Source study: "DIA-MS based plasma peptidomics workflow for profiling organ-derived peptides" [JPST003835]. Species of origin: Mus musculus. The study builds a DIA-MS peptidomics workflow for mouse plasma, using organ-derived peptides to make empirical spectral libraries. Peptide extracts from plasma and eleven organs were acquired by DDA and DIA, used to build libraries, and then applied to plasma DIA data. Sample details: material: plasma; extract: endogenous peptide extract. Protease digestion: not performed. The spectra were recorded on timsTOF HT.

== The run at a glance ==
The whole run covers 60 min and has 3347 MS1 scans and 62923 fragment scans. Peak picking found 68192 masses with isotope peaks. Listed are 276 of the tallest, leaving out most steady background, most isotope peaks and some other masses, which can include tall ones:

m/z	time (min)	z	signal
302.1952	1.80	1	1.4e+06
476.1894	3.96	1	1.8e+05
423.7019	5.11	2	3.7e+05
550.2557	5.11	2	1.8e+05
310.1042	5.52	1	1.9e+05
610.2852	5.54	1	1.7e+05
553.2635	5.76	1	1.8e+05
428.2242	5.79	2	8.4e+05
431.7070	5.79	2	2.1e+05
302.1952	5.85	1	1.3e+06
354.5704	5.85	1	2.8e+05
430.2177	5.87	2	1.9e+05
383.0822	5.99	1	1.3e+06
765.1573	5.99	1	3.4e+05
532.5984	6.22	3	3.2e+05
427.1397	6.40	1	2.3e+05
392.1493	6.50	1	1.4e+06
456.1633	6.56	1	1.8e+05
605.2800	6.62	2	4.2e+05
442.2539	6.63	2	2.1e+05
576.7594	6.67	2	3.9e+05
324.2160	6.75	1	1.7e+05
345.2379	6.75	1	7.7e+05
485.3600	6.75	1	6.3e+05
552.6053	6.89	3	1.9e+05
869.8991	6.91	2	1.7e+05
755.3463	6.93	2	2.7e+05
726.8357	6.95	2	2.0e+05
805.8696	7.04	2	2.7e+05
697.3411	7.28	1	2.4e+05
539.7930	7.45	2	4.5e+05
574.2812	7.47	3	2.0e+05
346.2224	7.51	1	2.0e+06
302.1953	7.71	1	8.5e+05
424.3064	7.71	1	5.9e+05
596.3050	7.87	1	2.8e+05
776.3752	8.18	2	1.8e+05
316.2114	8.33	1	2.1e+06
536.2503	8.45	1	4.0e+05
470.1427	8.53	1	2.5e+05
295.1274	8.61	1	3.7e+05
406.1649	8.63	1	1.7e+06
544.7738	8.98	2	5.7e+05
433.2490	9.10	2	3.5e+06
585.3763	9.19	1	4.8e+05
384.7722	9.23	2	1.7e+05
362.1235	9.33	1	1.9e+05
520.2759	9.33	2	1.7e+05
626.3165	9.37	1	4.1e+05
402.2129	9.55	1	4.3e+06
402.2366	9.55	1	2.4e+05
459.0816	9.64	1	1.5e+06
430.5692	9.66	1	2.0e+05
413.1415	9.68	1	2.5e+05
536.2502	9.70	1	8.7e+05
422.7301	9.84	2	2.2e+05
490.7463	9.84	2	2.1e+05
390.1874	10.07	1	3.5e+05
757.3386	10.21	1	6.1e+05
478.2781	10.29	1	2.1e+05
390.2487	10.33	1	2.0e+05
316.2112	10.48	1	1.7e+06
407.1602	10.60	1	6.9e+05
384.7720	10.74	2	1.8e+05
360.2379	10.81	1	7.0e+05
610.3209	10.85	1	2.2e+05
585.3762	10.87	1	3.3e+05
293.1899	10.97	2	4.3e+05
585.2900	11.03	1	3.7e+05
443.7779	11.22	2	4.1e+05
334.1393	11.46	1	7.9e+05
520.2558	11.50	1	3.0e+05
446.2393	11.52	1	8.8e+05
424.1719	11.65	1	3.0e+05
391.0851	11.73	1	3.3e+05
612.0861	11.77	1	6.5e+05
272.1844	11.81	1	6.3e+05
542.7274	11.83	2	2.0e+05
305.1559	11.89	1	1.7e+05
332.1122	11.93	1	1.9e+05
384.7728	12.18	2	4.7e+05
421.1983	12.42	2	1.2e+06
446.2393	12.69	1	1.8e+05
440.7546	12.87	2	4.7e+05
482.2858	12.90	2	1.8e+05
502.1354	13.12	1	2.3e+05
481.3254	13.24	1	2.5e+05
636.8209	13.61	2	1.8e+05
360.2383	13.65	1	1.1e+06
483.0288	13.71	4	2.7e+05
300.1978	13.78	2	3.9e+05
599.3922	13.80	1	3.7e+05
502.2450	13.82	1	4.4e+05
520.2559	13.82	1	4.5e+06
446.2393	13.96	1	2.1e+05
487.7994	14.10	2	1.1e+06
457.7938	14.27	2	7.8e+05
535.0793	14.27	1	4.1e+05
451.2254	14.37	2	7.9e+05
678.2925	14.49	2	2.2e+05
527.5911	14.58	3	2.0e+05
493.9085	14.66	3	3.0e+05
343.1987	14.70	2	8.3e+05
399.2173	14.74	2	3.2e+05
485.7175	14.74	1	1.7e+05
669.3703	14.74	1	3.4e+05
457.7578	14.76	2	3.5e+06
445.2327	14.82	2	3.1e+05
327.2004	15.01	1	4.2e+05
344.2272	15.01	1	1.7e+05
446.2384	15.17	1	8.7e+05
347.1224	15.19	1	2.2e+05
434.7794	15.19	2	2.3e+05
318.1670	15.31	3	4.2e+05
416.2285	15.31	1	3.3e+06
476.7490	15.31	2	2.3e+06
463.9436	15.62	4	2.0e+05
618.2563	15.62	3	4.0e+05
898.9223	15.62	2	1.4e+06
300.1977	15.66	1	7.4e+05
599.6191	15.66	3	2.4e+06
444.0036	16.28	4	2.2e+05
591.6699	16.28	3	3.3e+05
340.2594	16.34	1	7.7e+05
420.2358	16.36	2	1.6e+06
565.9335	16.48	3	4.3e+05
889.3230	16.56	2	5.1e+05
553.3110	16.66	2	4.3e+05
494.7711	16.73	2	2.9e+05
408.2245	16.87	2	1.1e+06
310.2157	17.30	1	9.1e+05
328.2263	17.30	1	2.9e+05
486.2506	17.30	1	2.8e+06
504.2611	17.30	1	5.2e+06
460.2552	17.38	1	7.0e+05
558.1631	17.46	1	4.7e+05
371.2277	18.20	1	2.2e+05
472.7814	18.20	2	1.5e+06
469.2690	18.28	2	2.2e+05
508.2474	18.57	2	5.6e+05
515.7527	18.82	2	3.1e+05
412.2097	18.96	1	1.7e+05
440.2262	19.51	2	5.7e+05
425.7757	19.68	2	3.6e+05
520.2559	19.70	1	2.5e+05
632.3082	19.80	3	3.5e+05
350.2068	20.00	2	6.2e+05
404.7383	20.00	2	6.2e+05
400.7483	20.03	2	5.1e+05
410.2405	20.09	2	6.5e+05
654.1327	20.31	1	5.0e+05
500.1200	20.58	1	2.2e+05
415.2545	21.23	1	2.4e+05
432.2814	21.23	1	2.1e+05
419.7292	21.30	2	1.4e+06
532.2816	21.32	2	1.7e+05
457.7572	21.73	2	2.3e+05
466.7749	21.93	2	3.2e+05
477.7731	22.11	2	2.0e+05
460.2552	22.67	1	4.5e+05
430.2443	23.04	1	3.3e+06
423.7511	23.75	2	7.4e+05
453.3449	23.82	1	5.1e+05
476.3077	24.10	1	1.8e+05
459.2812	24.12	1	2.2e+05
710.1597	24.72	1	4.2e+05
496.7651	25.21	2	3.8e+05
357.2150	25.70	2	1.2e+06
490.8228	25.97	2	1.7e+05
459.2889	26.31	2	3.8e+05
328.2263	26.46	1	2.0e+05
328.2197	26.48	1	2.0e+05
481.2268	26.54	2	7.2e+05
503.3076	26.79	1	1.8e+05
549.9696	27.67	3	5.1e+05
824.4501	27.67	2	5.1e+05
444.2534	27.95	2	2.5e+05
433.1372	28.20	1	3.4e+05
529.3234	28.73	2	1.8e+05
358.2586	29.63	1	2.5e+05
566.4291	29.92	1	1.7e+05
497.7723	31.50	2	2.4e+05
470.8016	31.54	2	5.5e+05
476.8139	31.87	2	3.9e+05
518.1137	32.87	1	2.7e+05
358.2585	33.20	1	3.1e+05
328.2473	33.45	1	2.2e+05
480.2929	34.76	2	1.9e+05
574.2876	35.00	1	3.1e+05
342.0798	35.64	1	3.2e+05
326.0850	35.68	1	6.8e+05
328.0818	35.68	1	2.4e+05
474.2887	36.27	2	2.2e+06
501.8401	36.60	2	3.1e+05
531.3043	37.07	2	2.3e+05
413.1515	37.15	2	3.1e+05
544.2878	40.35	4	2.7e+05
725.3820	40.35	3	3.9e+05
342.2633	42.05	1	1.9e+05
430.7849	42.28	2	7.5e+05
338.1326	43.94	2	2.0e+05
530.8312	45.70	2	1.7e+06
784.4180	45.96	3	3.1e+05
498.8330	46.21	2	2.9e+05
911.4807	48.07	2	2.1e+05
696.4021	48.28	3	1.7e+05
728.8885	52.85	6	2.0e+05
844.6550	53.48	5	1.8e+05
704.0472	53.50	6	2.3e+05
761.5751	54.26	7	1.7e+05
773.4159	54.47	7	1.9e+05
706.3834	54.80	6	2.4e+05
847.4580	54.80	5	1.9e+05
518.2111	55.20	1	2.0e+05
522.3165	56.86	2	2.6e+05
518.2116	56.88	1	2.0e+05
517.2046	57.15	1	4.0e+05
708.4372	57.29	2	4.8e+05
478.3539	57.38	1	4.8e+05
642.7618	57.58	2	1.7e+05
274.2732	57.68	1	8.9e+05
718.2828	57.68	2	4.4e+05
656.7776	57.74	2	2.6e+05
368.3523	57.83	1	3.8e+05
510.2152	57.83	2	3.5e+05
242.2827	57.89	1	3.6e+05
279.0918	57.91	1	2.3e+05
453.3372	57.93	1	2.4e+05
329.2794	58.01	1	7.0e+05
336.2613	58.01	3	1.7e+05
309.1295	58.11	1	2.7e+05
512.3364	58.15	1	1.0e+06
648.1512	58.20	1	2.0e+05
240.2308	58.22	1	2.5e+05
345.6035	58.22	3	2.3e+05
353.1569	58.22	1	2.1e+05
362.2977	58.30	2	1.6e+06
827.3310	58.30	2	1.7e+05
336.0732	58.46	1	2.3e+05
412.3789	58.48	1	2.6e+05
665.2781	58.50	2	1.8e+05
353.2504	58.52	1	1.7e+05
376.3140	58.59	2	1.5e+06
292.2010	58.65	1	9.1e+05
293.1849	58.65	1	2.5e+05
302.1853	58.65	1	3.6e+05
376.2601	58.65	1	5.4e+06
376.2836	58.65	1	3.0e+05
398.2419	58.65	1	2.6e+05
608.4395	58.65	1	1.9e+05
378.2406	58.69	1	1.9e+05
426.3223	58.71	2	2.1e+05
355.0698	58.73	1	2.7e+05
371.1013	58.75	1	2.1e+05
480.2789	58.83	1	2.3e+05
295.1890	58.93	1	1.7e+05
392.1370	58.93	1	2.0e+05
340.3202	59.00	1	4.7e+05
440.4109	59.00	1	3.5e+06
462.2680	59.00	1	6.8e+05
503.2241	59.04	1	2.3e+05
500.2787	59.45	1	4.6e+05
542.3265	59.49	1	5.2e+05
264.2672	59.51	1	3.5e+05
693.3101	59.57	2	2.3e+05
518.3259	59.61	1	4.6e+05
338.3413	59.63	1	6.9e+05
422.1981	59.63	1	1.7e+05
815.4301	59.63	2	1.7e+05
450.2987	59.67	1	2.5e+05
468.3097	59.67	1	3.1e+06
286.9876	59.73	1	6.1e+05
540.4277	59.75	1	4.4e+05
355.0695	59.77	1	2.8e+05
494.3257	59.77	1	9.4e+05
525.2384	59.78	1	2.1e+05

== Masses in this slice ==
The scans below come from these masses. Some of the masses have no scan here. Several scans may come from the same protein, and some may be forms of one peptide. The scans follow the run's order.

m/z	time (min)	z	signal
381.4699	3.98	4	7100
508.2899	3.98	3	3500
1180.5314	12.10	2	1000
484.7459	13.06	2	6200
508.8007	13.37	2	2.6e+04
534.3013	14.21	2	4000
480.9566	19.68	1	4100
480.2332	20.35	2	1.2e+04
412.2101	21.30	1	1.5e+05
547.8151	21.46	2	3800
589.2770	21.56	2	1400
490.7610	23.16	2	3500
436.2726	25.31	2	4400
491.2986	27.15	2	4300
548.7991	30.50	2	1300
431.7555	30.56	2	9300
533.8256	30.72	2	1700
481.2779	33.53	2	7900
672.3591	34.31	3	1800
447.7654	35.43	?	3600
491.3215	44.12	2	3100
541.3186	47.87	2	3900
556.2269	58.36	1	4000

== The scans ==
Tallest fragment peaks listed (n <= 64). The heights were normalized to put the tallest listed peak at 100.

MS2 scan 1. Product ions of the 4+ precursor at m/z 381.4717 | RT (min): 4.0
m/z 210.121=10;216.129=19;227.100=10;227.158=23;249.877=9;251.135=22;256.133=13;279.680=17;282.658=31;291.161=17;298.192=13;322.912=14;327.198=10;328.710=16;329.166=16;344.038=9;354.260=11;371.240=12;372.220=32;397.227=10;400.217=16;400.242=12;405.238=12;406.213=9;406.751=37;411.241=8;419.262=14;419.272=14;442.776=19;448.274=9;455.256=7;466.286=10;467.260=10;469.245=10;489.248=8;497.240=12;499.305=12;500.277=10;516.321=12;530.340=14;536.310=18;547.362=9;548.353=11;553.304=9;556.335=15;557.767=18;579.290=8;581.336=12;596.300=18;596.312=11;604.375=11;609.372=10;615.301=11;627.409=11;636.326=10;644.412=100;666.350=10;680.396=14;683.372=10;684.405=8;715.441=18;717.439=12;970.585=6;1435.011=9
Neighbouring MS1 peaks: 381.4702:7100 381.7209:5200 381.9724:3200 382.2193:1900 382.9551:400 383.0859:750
Rank 1: PEPTKSAPAPKKGSK
Conf.: 99%
Fragment ions: 291.161 y3, 419.262 y4, 547.362 y5, 644.412 y6, 715.441 y7, 406.751 y8(2+), 970.585 y10, 227.100 b2, 553.304 b5

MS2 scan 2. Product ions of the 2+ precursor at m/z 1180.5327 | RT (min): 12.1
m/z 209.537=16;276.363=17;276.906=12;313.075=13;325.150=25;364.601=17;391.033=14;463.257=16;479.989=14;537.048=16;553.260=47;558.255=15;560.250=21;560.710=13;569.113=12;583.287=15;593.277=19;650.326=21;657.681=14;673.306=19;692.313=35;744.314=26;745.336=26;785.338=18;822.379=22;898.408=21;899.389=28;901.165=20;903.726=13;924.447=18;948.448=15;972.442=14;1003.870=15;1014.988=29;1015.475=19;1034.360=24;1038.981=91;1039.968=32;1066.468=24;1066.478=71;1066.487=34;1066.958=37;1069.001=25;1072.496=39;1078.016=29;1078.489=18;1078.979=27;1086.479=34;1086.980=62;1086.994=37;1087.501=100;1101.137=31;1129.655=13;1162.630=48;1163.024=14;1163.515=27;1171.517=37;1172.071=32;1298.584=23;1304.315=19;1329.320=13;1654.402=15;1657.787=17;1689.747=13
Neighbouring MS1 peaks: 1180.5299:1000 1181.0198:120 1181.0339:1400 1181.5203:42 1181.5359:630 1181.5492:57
Rank 1: no peptide assigned

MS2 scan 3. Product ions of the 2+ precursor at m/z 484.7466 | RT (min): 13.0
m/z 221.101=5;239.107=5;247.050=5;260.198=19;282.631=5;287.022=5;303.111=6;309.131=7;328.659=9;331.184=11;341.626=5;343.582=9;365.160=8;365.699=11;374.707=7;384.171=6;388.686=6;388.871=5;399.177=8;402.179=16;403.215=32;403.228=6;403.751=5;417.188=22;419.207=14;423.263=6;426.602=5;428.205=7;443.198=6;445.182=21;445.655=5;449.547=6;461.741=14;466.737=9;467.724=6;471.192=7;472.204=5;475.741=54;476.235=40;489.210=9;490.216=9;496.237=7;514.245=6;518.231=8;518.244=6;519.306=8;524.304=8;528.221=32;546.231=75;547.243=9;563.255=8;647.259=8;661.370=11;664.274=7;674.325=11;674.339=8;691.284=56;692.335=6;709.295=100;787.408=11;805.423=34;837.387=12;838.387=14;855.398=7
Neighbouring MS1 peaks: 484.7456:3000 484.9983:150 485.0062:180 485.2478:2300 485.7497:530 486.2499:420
Rank 1: YGNGPGYKL
Conf.: 70%
Fragment ions: 260.198 y2, 423.263 y3, 374.707 y7(2+), 805.423 y8, 403.215 y8(2+), 489.210 b5, 546.231 b6, 709.295 b7, 837.387 b8, 528.221 b6-H2O, 691.284 b7-H2O, 475.741 parent-H2O(2+), 476.235 parent-NH3(2+)

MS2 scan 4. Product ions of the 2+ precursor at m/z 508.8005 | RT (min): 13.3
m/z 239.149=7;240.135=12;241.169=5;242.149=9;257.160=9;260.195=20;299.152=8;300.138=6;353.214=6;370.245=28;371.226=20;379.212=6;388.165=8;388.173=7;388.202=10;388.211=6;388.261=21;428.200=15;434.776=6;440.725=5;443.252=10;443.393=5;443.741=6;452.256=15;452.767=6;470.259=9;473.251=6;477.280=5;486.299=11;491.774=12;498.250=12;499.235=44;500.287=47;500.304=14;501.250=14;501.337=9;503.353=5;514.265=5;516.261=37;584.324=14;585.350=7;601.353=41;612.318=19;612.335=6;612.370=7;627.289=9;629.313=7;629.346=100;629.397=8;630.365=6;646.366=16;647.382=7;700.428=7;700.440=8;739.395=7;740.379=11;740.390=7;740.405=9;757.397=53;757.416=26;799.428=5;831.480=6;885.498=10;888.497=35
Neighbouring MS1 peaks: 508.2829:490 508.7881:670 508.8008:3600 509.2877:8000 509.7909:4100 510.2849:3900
Rank 1: KGMAQIQKL
Conf.: 99%
Fragment ions: 260.195 y2, 388.261 y3, 501.337 y4, 629.397 y5, 700.440 y6, 831.480 y7, 888.497 y8, 388.202 b4, 516.261 b5, 629.346 b6, 757.397 b7, 379.212 b7(2+), 885.498 b8, 443.252 b8(2+), 370.245 y3-H2O, 371.226 y3-NH3, 612.370 y5-NH3, 299.152 b3-H2O, 300.138 b3-NH3, 498.250 b5-H2O, 499.235 b5-NH3, 612.318 b6-NH3, 739.395 b7-H2O, 740.379 b7-NH3, 601.353 a6, 500.287 parent-NH3(2+), 242.149 internal QI, 257.160 internal QK, 388.165 internal GMAQ

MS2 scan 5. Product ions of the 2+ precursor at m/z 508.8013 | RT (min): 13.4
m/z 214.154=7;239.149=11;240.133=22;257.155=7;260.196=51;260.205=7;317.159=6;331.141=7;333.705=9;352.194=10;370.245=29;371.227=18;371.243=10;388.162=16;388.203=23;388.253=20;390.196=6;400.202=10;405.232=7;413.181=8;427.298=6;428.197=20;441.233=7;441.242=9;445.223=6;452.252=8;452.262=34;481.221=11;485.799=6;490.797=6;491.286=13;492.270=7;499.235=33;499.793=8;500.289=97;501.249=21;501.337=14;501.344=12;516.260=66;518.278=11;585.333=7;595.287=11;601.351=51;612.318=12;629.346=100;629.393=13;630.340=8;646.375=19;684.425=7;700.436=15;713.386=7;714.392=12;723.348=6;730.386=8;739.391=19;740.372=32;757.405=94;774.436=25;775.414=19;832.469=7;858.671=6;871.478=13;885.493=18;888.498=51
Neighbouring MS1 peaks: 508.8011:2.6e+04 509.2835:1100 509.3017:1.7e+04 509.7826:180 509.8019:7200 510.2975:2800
Same precursor as scan 4 and at about the same time. Recurring here: that scan's b7, b8, y2, y3, y4, y5, y6 and y8.
Rank 1: KGMAQIQKL
Conf.: 99%
Fragment ions: 260.196 y2, 388.253 y3, 501.337 y4, 629.393 y5, 700.436 y6, 888.498 y8, 317.159 b3, 388.203 b4, 516.260 b5, 629.346 b6, 757.405 b7, 885.493 b8, 370.245 y3-H2O, 371.227 y3-NH3, 871.478 y8-NH3, 499.235 b5-NH3, 612.318 b6-NH3, 739.391 b7-H2O, 740.372 b7-NH3, 601.351 a6, 499.793 parent-H2O(2+), 500.289 parent-NH3(2+), 331.141 internal MAQ, 388.162 internal GMAQ, 441.242 internal AQIQ

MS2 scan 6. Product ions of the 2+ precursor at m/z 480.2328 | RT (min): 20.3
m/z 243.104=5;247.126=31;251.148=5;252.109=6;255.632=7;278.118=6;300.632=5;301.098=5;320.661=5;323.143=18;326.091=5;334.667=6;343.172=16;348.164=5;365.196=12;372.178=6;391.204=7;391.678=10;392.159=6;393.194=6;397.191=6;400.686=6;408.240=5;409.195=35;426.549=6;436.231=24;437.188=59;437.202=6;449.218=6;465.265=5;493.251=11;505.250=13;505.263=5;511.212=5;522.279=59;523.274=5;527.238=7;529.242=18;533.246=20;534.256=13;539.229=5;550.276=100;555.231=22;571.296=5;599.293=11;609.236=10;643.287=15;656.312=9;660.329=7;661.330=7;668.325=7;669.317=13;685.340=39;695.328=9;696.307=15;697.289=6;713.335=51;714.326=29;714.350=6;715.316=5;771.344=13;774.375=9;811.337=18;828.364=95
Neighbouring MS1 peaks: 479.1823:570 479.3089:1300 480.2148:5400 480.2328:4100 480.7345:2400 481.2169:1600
Rank 1: GGANHLYDL
Conf.: 99%
Fragment ions: 247.126 y2, 523.274 y4, 660.329 y5, 774.375 y6, 437.188 b5, 550.276 b6, 713.335 b7, 828.364 b8, 505.263 y4-H2O, 533.246 b6-NH3, 695.328 b7-H2O, 696.307 b7-NH3, 348.164 b7-H2O(2+), 811.337 b8-NH3, 409.195 a5, 522.279 a6, 685.340 a7, 251.148 internal HL, 252.109 internal NH, 323.143 internal ANH, 436.231 internal ANHL, 529.242 internal HLYD

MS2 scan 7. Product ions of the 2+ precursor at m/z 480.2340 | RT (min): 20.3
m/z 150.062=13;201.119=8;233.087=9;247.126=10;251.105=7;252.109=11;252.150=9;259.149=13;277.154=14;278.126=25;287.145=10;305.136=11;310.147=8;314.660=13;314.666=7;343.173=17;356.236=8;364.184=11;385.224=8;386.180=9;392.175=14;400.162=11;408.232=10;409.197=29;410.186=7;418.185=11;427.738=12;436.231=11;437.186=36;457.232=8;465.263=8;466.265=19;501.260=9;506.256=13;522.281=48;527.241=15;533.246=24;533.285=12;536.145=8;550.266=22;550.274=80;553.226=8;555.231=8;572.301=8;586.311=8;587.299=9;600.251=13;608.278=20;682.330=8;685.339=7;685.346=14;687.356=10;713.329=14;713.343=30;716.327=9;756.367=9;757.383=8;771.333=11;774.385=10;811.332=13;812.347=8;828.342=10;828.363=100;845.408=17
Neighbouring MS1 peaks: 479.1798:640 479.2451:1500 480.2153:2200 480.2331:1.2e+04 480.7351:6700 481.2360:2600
Same precursor as scan 6 and at about the same time. The peaks in common include scan 6's b5, b6, b7, b8, y2 and y6.
Rank 1: GGANHLYDL
Conf.: 99%
Fragment ions: 247.126 y2, 410.186 y3, 774.385 y6, 845.408 y7, 437.186 b5, 550.274 b6, 713.343 b7, 828.363 b8, 392.175 y3-H2O, 756.367 y6-H2O, 533.246 b6-NH3, 811.332 b8-NH3, 685.339 a7, 436.231 internal ANHL

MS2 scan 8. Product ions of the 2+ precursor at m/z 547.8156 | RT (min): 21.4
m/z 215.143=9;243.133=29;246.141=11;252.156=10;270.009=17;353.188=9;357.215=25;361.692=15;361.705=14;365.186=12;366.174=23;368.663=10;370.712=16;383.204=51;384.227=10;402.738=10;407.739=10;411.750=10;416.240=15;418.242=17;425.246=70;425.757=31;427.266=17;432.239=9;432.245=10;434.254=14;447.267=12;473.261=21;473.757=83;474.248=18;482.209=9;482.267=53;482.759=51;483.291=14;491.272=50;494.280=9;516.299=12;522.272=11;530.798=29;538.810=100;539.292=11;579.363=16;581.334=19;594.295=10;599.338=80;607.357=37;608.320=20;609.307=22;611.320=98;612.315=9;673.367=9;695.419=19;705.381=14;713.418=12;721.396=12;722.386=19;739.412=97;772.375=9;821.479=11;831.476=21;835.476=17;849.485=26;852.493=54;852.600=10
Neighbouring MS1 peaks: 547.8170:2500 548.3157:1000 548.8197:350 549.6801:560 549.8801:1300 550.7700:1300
Rank 1: EIIKDIHNL
Conf.: 99%
Fragment ions: 246.141 y2, 383.204 y3, 611.320 y5, 739.412 y6, 852.493 y7, 483.291 y8(2+), 243.133 b2, 599.338 b5, 849.485 b7, 425.246 b7(2+), 482.267 b8(2+), 366.174 y3-NH3, 594.295 y5-NH3, 721.396 y6-H2O, 722.386 y6-NH3, 361.692 y6-NH3(2+), 835.476 y7-NH3, 418.242 y7-NH3(2+), 581.334 b5-H2O, 831.476 b7-H2O, 416.240 b7-H2O(2+), 473.261 b8-H2O(2+), 473.757 b8-NH3(2+), 215.143 a2, 538.810 parent-H2O(2+), 539.292 parent-NH3(2+), 357.215 internal IKD

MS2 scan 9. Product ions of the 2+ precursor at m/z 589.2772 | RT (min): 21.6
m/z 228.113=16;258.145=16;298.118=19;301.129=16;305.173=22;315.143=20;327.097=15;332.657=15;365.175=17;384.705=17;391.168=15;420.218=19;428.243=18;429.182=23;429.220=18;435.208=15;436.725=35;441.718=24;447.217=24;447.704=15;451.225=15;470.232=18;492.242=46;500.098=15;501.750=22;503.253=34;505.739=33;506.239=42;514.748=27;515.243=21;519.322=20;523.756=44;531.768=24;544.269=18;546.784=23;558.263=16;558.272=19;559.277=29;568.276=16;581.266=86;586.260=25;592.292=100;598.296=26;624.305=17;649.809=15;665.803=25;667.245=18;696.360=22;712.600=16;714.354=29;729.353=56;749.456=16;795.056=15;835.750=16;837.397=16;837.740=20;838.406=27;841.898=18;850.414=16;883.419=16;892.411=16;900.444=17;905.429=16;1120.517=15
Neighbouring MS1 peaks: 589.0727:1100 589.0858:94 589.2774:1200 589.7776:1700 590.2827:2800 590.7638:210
Rank 1: DGLYHKWQM
Conf.: 99%
Fragment ions: 592.292 y4, 729.353 y5, 365.175 y5(2+), 892.411 y6, 503.253 y7(2+), 531.768 y8(2+), 586.260 b5, 714.354 b6, 900.444 b7, 514.748 b8(2+), 696.360 b6-H2O, 883.419 b7-NH3, 441.718 b7-H2O(2+), 505.739 b8-H2O(2+), 506.239 b8-NH3(2+), 258.145 a3, 558.263 a5

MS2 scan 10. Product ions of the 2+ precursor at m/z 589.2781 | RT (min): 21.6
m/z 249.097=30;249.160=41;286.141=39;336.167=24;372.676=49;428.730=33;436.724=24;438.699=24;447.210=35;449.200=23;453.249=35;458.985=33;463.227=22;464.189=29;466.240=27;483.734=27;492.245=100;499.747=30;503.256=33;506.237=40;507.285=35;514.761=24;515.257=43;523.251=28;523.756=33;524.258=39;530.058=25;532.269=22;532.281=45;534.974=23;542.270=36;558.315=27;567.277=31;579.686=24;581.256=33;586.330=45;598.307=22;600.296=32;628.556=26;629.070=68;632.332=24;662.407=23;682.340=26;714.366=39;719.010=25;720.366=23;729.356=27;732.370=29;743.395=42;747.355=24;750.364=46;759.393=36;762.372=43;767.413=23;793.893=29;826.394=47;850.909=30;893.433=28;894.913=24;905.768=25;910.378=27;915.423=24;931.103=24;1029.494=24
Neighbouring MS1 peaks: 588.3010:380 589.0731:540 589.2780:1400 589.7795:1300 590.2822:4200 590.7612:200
The same precursor as scan 9 and at about the same time. The peaks in common include scan 9's b6, y5 and y7(2+).
Rank 1: DGLYHKWQM
Conf.: 90%
Fragment ions: 464.189 y3, 729.356 y5, 503.256 y7(2+), 286.141 b3, 449.200 b4, 714.366 b6, 514.761 b8(2+), 523.251 y8-NH3(2+), 506.237 b8-NH3(2+), 523.756 y8-NH3(2+) 13C, 524.258 y8-NH3(2+) 13C2

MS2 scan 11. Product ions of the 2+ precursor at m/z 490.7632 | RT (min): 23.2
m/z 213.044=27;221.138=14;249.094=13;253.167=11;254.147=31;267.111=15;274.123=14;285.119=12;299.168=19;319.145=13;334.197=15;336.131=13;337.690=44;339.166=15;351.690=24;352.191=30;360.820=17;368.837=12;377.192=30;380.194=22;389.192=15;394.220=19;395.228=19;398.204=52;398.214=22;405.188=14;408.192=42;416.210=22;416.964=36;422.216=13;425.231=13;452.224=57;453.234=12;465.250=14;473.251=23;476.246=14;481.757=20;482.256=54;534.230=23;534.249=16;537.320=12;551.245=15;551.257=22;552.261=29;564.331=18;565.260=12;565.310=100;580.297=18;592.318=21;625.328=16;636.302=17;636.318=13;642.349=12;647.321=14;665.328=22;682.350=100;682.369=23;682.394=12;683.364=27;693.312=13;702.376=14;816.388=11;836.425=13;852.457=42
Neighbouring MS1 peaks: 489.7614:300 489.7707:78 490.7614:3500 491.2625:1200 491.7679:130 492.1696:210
Rank 1: QGLGNLHEL
Conf.: 99%
Fragment ions: 398.204 y3, 625.328 y5, 682.350 y6, 398.214 y7(2+), 852.457 y8, 299.168 b3, 380.194 y3-H2O, 665.328 y6-NH3, 339.166 b4-NH3, 452.224 b5-H2O, 565.310 b6-H2O, 702.376 b7-H2O, 351.690 b7-H2O(2+), 416.210 b8-H2O(2+), 481.757 parent-H2O(2+), 482.256 parent-NH3(2+), 422.216 internal GNLH

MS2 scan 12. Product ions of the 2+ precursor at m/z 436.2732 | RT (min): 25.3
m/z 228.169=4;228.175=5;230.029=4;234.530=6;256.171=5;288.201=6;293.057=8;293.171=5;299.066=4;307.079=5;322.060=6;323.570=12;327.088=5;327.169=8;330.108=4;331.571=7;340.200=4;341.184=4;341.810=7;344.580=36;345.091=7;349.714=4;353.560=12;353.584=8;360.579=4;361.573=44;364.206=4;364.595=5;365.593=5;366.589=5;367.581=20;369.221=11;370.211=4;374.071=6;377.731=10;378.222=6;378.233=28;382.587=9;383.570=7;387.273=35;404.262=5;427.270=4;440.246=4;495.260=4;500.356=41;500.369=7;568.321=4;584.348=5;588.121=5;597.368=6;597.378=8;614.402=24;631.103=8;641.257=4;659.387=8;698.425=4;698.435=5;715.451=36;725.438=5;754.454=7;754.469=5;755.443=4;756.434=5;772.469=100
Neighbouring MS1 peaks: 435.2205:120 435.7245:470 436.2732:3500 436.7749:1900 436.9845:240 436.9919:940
Rank 1: VGTNLVRL
Conf.: 99%
Fragment ions: 288.201 y2, 387.273 y3, 500.356 y4, 614.402 y5, 715.451 y6, 772.469 y7, 584.348 b6, 597.368 y5-NH3, 698.425 y6-NH3, 349.714 y6-NH3(2+), 754.454 y7-H2O, 755.443 y7-NH3, 377.731 y7-H2O(2+), 378.222 y7-NH3(2+), 427.270 parent-H2O(2+)

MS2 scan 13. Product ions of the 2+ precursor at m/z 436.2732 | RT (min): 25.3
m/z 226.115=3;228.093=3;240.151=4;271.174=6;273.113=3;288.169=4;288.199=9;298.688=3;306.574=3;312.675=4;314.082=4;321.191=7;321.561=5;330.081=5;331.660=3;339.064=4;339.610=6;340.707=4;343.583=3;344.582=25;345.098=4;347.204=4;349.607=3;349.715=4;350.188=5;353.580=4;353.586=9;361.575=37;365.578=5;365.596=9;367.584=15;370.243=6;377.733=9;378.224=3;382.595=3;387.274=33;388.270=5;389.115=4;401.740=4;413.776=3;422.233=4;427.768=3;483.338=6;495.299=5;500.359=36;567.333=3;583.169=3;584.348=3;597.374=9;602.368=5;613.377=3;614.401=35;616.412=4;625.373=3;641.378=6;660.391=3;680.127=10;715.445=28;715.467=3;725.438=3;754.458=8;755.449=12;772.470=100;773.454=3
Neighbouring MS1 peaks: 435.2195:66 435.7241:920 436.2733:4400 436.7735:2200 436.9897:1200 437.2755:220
The same precursor as scan 12 and at about the same time. Shared peaks include scan 12's b6, y2, y3, y4, y5, y6 and y7.
Rank 1: VGTNLVRL
Conf.: 99%
Fragment ions: 288.199 y2, 387.274 y3, 500.359 y4, 614.401 y5, 715.445 y6, 772.470 y7, 584.348 b6, 271.174 y2-NH3, 370.243 y3-NH3, 483.338 y4-NH3, 597.374 y5-NH3, 349.715 y6-NH3(2+), 754.458 y7-H2O, 755.449 y7-NH3, 377.733 y7-H2O(2+), 378.224 y7-NH3(2+)

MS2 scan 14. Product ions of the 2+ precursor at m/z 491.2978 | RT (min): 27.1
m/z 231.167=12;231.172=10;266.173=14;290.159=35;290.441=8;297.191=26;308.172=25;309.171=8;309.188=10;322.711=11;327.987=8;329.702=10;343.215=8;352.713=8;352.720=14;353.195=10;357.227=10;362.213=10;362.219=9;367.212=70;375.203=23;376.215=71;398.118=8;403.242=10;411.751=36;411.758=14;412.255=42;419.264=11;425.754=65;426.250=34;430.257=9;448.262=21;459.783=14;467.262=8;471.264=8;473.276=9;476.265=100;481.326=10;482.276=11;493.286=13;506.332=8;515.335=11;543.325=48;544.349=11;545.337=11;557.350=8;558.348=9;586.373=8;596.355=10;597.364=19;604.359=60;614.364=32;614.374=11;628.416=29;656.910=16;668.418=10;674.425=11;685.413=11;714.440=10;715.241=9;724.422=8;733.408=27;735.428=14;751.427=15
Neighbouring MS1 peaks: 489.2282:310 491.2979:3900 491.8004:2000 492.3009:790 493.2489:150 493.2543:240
Rank 1: HGLPAKFVI
Conf.: 98%
Fragment ions: 231.172 y2, 506.332 y4, 674.425 y6, 308.172 b3, 476.265 b5, 604.359 b6, 751.427 b7, 376.215 b7(2+), 425.754 b8(2+), 290.159 b3-H2O, 733.408 b7-H2O, 367.212 b7-H2O(2+), 297.191 internal PAK

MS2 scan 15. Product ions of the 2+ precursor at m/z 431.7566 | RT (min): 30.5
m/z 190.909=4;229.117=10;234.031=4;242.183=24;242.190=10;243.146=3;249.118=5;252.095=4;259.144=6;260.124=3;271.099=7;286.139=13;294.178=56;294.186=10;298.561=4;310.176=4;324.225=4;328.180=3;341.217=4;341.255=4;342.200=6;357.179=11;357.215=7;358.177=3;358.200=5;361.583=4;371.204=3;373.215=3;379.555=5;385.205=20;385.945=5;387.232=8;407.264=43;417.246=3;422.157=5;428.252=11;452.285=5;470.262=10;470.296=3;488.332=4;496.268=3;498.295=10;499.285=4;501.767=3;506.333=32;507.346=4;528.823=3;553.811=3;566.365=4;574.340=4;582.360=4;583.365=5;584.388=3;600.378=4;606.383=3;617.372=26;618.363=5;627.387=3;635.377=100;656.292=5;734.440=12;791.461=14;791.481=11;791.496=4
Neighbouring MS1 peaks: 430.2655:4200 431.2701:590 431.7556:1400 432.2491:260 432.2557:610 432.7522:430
Rank 1: AGVEVLKF
Conf.: 95%
Fragment ions: 294.178 y2, 407.264 y3, 506.333 y4, 635.377 y5, 734.440 y6, 791.461 y7, 357.179 b4, 617.372 y5-H2O, 387.232 y7-H2O(2+), 229.117 internal VE, 242.183 internal LK, 286.139 internal GVE, 341.255 internal VLK, 342.200 internal EVL, 385.205 internal GVEV, 470.296 internal EVLK

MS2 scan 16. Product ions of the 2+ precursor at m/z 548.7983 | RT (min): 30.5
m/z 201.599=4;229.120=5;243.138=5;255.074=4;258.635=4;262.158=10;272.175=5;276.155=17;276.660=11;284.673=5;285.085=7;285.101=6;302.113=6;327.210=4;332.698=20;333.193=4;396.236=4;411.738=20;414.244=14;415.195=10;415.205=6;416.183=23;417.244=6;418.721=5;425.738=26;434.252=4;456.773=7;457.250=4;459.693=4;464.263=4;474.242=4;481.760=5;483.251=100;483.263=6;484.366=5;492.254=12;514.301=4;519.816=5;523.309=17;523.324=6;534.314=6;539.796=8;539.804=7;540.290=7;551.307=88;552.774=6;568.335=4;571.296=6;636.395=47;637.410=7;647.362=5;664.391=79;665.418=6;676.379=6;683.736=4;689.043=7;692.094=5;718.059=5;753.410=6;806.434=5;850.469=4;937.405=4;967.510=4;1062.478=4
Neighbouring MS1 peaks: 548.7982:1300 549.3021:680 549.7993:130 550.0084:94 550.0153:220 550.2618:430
Rank 1: RGLSHLWDL
Conf.: 99%
Fragment ions: 327.210 b3, 414.244 b4, 551.307 b5, 276.155 b5(2+), 664.391 b6, 332.698 b6(2+), 850.469 b7, 425.738 b7(2+), 483.251 b8(2+), 229.120 y2-H2O, 415.195 y3-H2O, 396.236 b4-H2O, 647.362 b6-NH3, 474.242 b8-H2O(2+), 523.309 a5, 636.395 a6, 539.796 parent-H2O(2+), 540.290 parent-NH3(2+), 302.113 internal WD

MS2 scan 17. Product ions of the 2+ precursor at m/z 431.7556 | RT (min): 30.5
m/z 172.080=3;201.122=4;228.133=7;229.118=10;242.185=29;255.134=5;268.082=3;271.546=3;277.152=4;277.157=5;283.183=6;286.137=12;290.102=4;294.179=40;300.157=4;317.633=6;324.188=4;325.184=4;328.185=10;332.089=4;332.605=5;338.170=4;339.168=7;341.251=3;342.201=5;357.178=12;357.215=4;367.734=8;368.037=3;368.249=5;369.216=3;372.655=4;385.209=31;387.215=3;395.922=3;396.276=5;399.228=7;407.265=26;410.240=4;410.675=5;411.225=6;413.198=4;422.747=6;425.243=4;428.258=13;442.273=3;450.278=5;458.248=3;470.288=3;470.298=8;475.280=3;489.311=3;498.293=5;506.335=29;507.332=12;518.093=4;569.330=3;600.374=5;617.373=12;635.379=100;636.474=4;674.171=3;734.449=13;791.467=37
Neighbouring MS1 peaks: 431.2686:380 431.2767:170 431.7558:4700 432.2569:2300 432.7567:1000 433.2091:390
The same precursor as scan 15 and at about the same time. Shared peaks include that scan's b4, y2, y3, y4, y5, y6 and y7.
Rank 1: AGVEVLKF
Conf.: 95%
Fragment ions: 294.179 y2, 407.265 y3, 506.335 y4, 635.379 y5, 734.449 y6, 791.467 y7, 228.133 b3, 357.178 b4, 569.330 b6, 277.152 y2-NH3, 489.311 y4-NH3, 617.373 y5-H2O, 339.168 b4-H2O, 422.747 parent-H2O(2+), 201.122 internal VE-CO, 229.118 internal VE, 242.185 internal LK, 328.185 internal VEV, 342.201 internal EVL, 385.209 internal GVEV, 470.298 internal EVLK

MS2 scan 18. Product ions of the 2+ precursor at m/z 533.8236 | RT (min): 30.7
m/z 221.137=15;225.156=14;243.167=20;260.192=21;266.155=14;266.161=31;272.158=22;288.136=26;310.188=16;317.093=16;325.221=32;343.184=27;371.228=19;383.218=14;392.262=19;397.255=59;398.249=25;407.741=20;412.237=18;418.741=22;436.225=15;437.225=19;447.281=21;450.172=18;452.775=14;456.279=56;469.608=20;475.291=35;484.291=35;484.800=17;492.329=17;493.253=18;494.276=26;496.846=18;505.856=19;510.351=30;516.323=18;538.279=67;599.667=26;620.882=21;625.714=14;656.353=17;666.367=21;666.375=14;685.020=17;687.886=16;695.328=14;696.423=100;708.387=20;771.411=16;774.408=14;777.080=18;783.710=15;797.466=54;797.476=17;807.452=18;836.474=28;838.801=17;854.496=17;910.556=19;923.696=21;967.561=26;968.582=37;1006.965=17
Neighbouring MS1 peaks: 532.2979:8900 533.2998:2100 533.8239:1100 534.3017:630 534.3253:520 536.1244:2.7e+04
Rank 1: VGLTWIHKL
Conf.: 99%
Fragment ions: 260.192 y2, 397.255 y3, 696.423 y5, 797.466 y6, 910.556 y7, 967.561 y8, 484.291 y8(2+), 371.228 b4, 807.452 b7, 243.167 y2-NH3, 492.329 y4-H2O, 475.291 y8-H2O(2+), 272.158 internal GLT, 538.279 internal TWIH

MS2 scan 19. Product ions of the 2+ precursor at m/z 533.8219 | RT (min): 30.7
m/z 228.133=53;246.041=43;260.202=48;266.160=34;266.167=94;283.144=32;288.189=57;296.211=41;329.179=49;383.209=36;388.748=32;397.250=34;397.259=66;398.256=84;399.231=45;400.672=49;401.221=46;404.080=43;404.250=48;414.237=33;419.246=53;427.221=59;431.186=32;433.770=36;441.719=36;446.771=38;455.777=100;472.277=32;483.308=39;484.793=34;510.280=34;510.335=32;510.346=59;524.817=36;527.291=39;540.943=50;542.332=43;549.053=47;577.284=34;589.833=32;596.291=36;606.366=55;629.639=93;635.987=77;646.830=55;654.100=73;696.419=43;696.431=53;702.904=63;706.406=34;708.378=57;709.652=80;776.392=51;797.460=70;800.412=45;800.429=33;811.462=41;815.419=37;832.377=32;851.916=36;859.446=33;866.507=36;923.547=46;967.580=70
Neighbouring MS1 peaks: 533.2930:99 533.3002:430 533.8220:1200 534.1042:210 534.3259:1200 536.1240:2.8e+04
Same precursor as scan 18 and at about the same time. Recurring here: that scan's y3, y5, y6 and y8.
Rank 1: VGLTWIHKL
Conf.: 99%
Fragment ions: 260.202 y2, 397.259 y3, 510.335 y4, 696.419 y5, 797.460 y6, 399.231 y6(2+), 455.777 y7(2+), 967.580 y8, 446.771 y7-H2O(2+), 524.817 parent-H2O(2+)

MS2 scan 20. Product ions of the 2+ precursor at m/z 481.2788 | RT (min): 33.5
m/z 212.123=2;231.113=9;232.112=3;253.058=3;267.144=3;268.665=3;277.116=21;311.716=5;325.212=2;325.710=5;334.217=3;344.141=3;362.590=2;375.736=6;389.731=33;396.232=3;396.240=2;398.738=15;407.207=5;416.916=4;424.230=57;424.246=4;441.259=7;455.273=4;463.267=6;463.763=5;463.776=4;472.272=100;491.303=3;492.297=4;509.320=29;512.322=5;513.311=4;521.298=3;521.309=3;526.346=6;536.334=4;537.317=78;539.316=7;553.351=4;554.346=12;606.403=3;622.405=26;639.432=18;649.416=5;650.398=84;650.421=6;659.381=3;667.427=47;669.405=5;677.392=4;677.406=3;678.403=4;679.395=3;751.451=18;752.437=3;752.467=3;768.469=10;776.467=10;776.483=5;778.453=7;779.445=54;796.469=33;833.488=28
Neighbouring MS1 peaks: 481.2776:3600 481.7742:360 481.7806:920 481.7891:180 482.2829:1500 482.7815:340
Rank 1: QGVRILEF
Conf.: 99%
Fragment ions: 521.298 y4, 776.467 y6, 833.488 y7, 441.259 b4, 554.346 b5, 667.427 b6, 334.217 b6(2+), 796.469 b7, 398.738 b7(2+), 277.116 y2-H2O, 267.144 b3-H2O, 424.230 b4-NH3, 536.334 b5-H2O, 537.317 b5-NH3, 649.416 b6-H2O, 650.398 b6-NH3, 325.212 b6-H2O(2+), 778.453 b7-H2O, 779.445 b7-NH3, 389.731 b7-H2O(2+), 526.346 a5, 639.432 a6, 768.469 a7, 472.272 parent-H2O(2+), 512.322 internal RILE

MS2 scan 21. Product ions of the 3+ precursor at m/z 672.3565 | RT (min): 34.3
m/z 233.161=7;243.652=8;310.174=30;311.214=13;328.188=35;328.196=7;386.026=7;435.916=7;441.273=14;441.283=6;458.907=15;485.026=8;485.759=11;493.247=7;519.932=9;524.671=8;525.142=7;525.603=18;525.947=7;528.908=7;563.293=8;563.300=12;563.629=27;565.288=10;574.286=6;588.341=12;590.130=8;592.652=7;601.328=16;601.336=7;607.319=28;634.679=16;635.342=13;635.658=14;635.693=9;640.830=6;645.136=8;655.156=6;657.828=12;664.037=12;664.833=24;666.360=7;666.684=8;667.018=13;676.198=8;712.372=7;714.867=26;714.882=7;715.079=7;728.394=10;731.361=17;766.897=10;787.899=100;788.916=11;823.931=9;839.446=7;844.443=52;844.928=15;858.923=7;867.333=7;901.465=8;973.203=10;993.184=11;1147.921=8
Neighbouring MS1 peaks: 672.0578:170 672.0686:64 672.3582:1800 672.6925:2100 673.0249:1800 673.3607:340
Rank 1: [Acetyl]-ATLIFVDKDNEEPGRRL
Conf.: 90%
Fragment ions: 485.759 y8(2+), 607.319 y10(2+), 664.833 y11(2+), 787.899 y13(2+), 844.443 y14(2+), 563.300 y14(3+), 634.679 y16(3+), 328.188 b3, 441.273 b4, 588.341 b5, 839.446 y7-NH3, 310.174 b3-H2O, 666.360 parent-H2O(3+), 666.684 parent-NH3(3+), 667.018 parent-NH3(3+) 13C

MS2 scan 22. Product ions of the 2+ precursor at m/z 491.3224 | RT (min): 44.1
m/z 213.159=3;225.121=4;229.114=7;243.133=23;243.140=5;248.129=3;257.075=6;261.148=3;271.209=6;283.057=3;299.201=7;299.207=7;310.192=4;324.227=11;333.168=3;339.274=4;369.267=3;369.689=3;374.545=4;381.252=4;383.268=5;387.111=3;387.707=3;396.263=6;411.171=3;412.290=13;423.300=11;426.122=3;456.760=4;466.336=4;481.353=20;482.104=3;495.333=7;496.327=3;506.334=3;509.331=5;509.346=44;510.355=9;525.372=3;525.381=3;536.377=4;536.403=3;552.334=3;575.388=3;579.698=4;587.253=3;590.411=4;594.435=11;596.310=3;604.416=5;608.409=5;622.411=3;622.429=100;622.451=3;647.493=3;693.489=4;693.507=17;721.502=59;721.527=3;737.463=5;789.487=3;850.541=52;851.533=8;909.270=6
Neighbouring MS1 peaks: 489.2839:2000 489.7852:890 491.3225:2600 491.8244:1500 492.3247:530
Rank 1: KGLPILVEL
Conf.: 95%
Fragment ions: 261.148 y2, 299.207 b3, 396.263 b4, 509.346 b5, 622.429 b6, 721.502 b7, 850.541 b8, 243.133 y2-H2O, 604.416 b6-H2O, 271.209 a3, 481.353 a5, 594.435 a6, 693.507 a7, 213.159 internal LV, 324.227 internal LPI, 381.252 internal GLPI, 423.300 internal PILV

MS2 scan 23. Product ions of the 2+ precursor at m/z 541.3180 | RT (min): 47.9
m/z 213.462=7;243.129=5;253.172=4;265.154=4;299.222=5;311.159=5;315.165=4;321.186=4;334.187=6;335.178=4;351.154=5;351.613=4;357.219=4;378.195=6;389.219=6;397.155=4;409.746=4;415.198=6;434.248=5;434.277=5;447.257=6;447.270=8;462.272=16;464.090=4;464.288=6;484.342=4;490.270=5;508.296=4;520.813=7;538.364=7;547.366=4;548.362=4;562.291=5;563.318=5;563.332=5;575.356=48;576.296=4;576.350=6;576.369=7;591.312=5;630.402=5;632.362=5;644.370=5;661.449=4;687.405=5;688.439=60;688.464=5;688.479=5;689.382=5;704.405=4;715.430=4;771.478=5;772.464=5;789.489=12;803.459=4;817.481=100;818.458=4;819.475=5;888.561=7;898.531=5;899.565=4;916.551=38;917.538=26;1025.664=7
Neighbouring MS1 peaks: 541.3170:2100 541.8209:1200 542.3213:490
Rank 1: KGYLLLEVF
Conf.: 99%
Fragment ions: 265.154 y2, 462.272 b4, 575.356 b5, 688.439 b6, 817.481 b7, 916.551 b8, 898.531 b8-H2O, 434.277 a4, 789.489 a7, 888.561 a8, 447.257 internal GYLL

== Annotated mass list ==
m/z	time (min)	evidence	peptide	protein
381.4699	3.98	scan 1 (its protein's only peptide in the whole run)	PEPTKSAPAPKKGSK	H2bc14 (rests on one peptide)
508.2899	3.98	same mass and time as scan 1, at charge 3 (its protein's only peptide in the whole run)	PEPTKSAPAPKKGSK	H2bc14 (rests on one peptide)
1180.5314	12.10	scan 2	unassigned	-
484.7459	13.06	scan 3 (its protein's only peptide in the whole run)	YGNGPGYKL (uncertain)	Alpg, if the peptide is right (rests on one peptide)
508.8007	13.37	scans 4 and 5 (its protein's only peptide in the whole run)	KGMAQIQKL	Dhdh (rests on one peptide)
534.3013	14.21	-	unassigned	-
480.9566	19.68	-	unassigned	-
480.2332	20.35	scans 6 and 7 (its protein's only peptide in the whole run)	GGANHLYDL	Tpk1 (rests on one peptide)
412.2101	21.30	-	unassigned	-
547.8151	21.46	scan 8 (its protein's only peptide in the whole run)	EIIKDIHNL	Lamc1 (rests on one peptide)
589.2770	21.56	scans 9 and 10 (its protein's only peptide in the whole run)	DGLYHKWQM	Abcg5 (rests on one peptide)
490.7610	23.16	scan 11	QGLGNLHEL	Igfals
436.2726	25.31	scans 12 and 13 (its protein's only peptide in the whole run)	VGTNLVRL	Vps35 (rests on one peptide)
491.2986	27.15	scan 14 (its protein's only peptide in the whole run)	HGLPAKFVI	Macroh2a1 (rests on one peptide)
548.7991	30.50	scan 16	RGLSHLWDL	Igfals
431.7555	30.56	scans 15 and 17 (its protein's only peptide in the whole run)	AGVEVLKF	Gsr (rests on one peptide)
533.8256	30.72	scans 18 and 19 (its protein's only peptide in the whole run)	VGLTWIHKL	Nup88 (rests on one peptide)
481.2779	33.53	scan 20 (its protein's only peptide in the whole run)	QGVRILEF	Ift22 (rests on one peptide)
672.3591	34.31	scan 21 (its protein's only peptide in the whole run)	[Acetyl]-ATLIFVDKDNEEPGRRL	Pttg1 (rests on one peptide)
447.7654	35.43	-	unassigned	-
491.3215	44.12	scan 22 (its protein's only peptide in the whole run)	KGLPILVEL	Ctnnd2 (or a close relative) (rests on one peptide)
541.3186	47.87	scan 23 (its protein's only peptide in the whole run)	KGYLLLEVF	Mfsd1 (rests on one peptide)
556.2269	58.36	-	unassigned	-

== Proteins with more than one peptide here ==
- Scans 11 and 16: 2 peptides of Insulin-like growth factor-binding protein complex acid labile subunit (Igfals, P70389). These scans cover residues 167-175 and 191-199 of its 603 residues.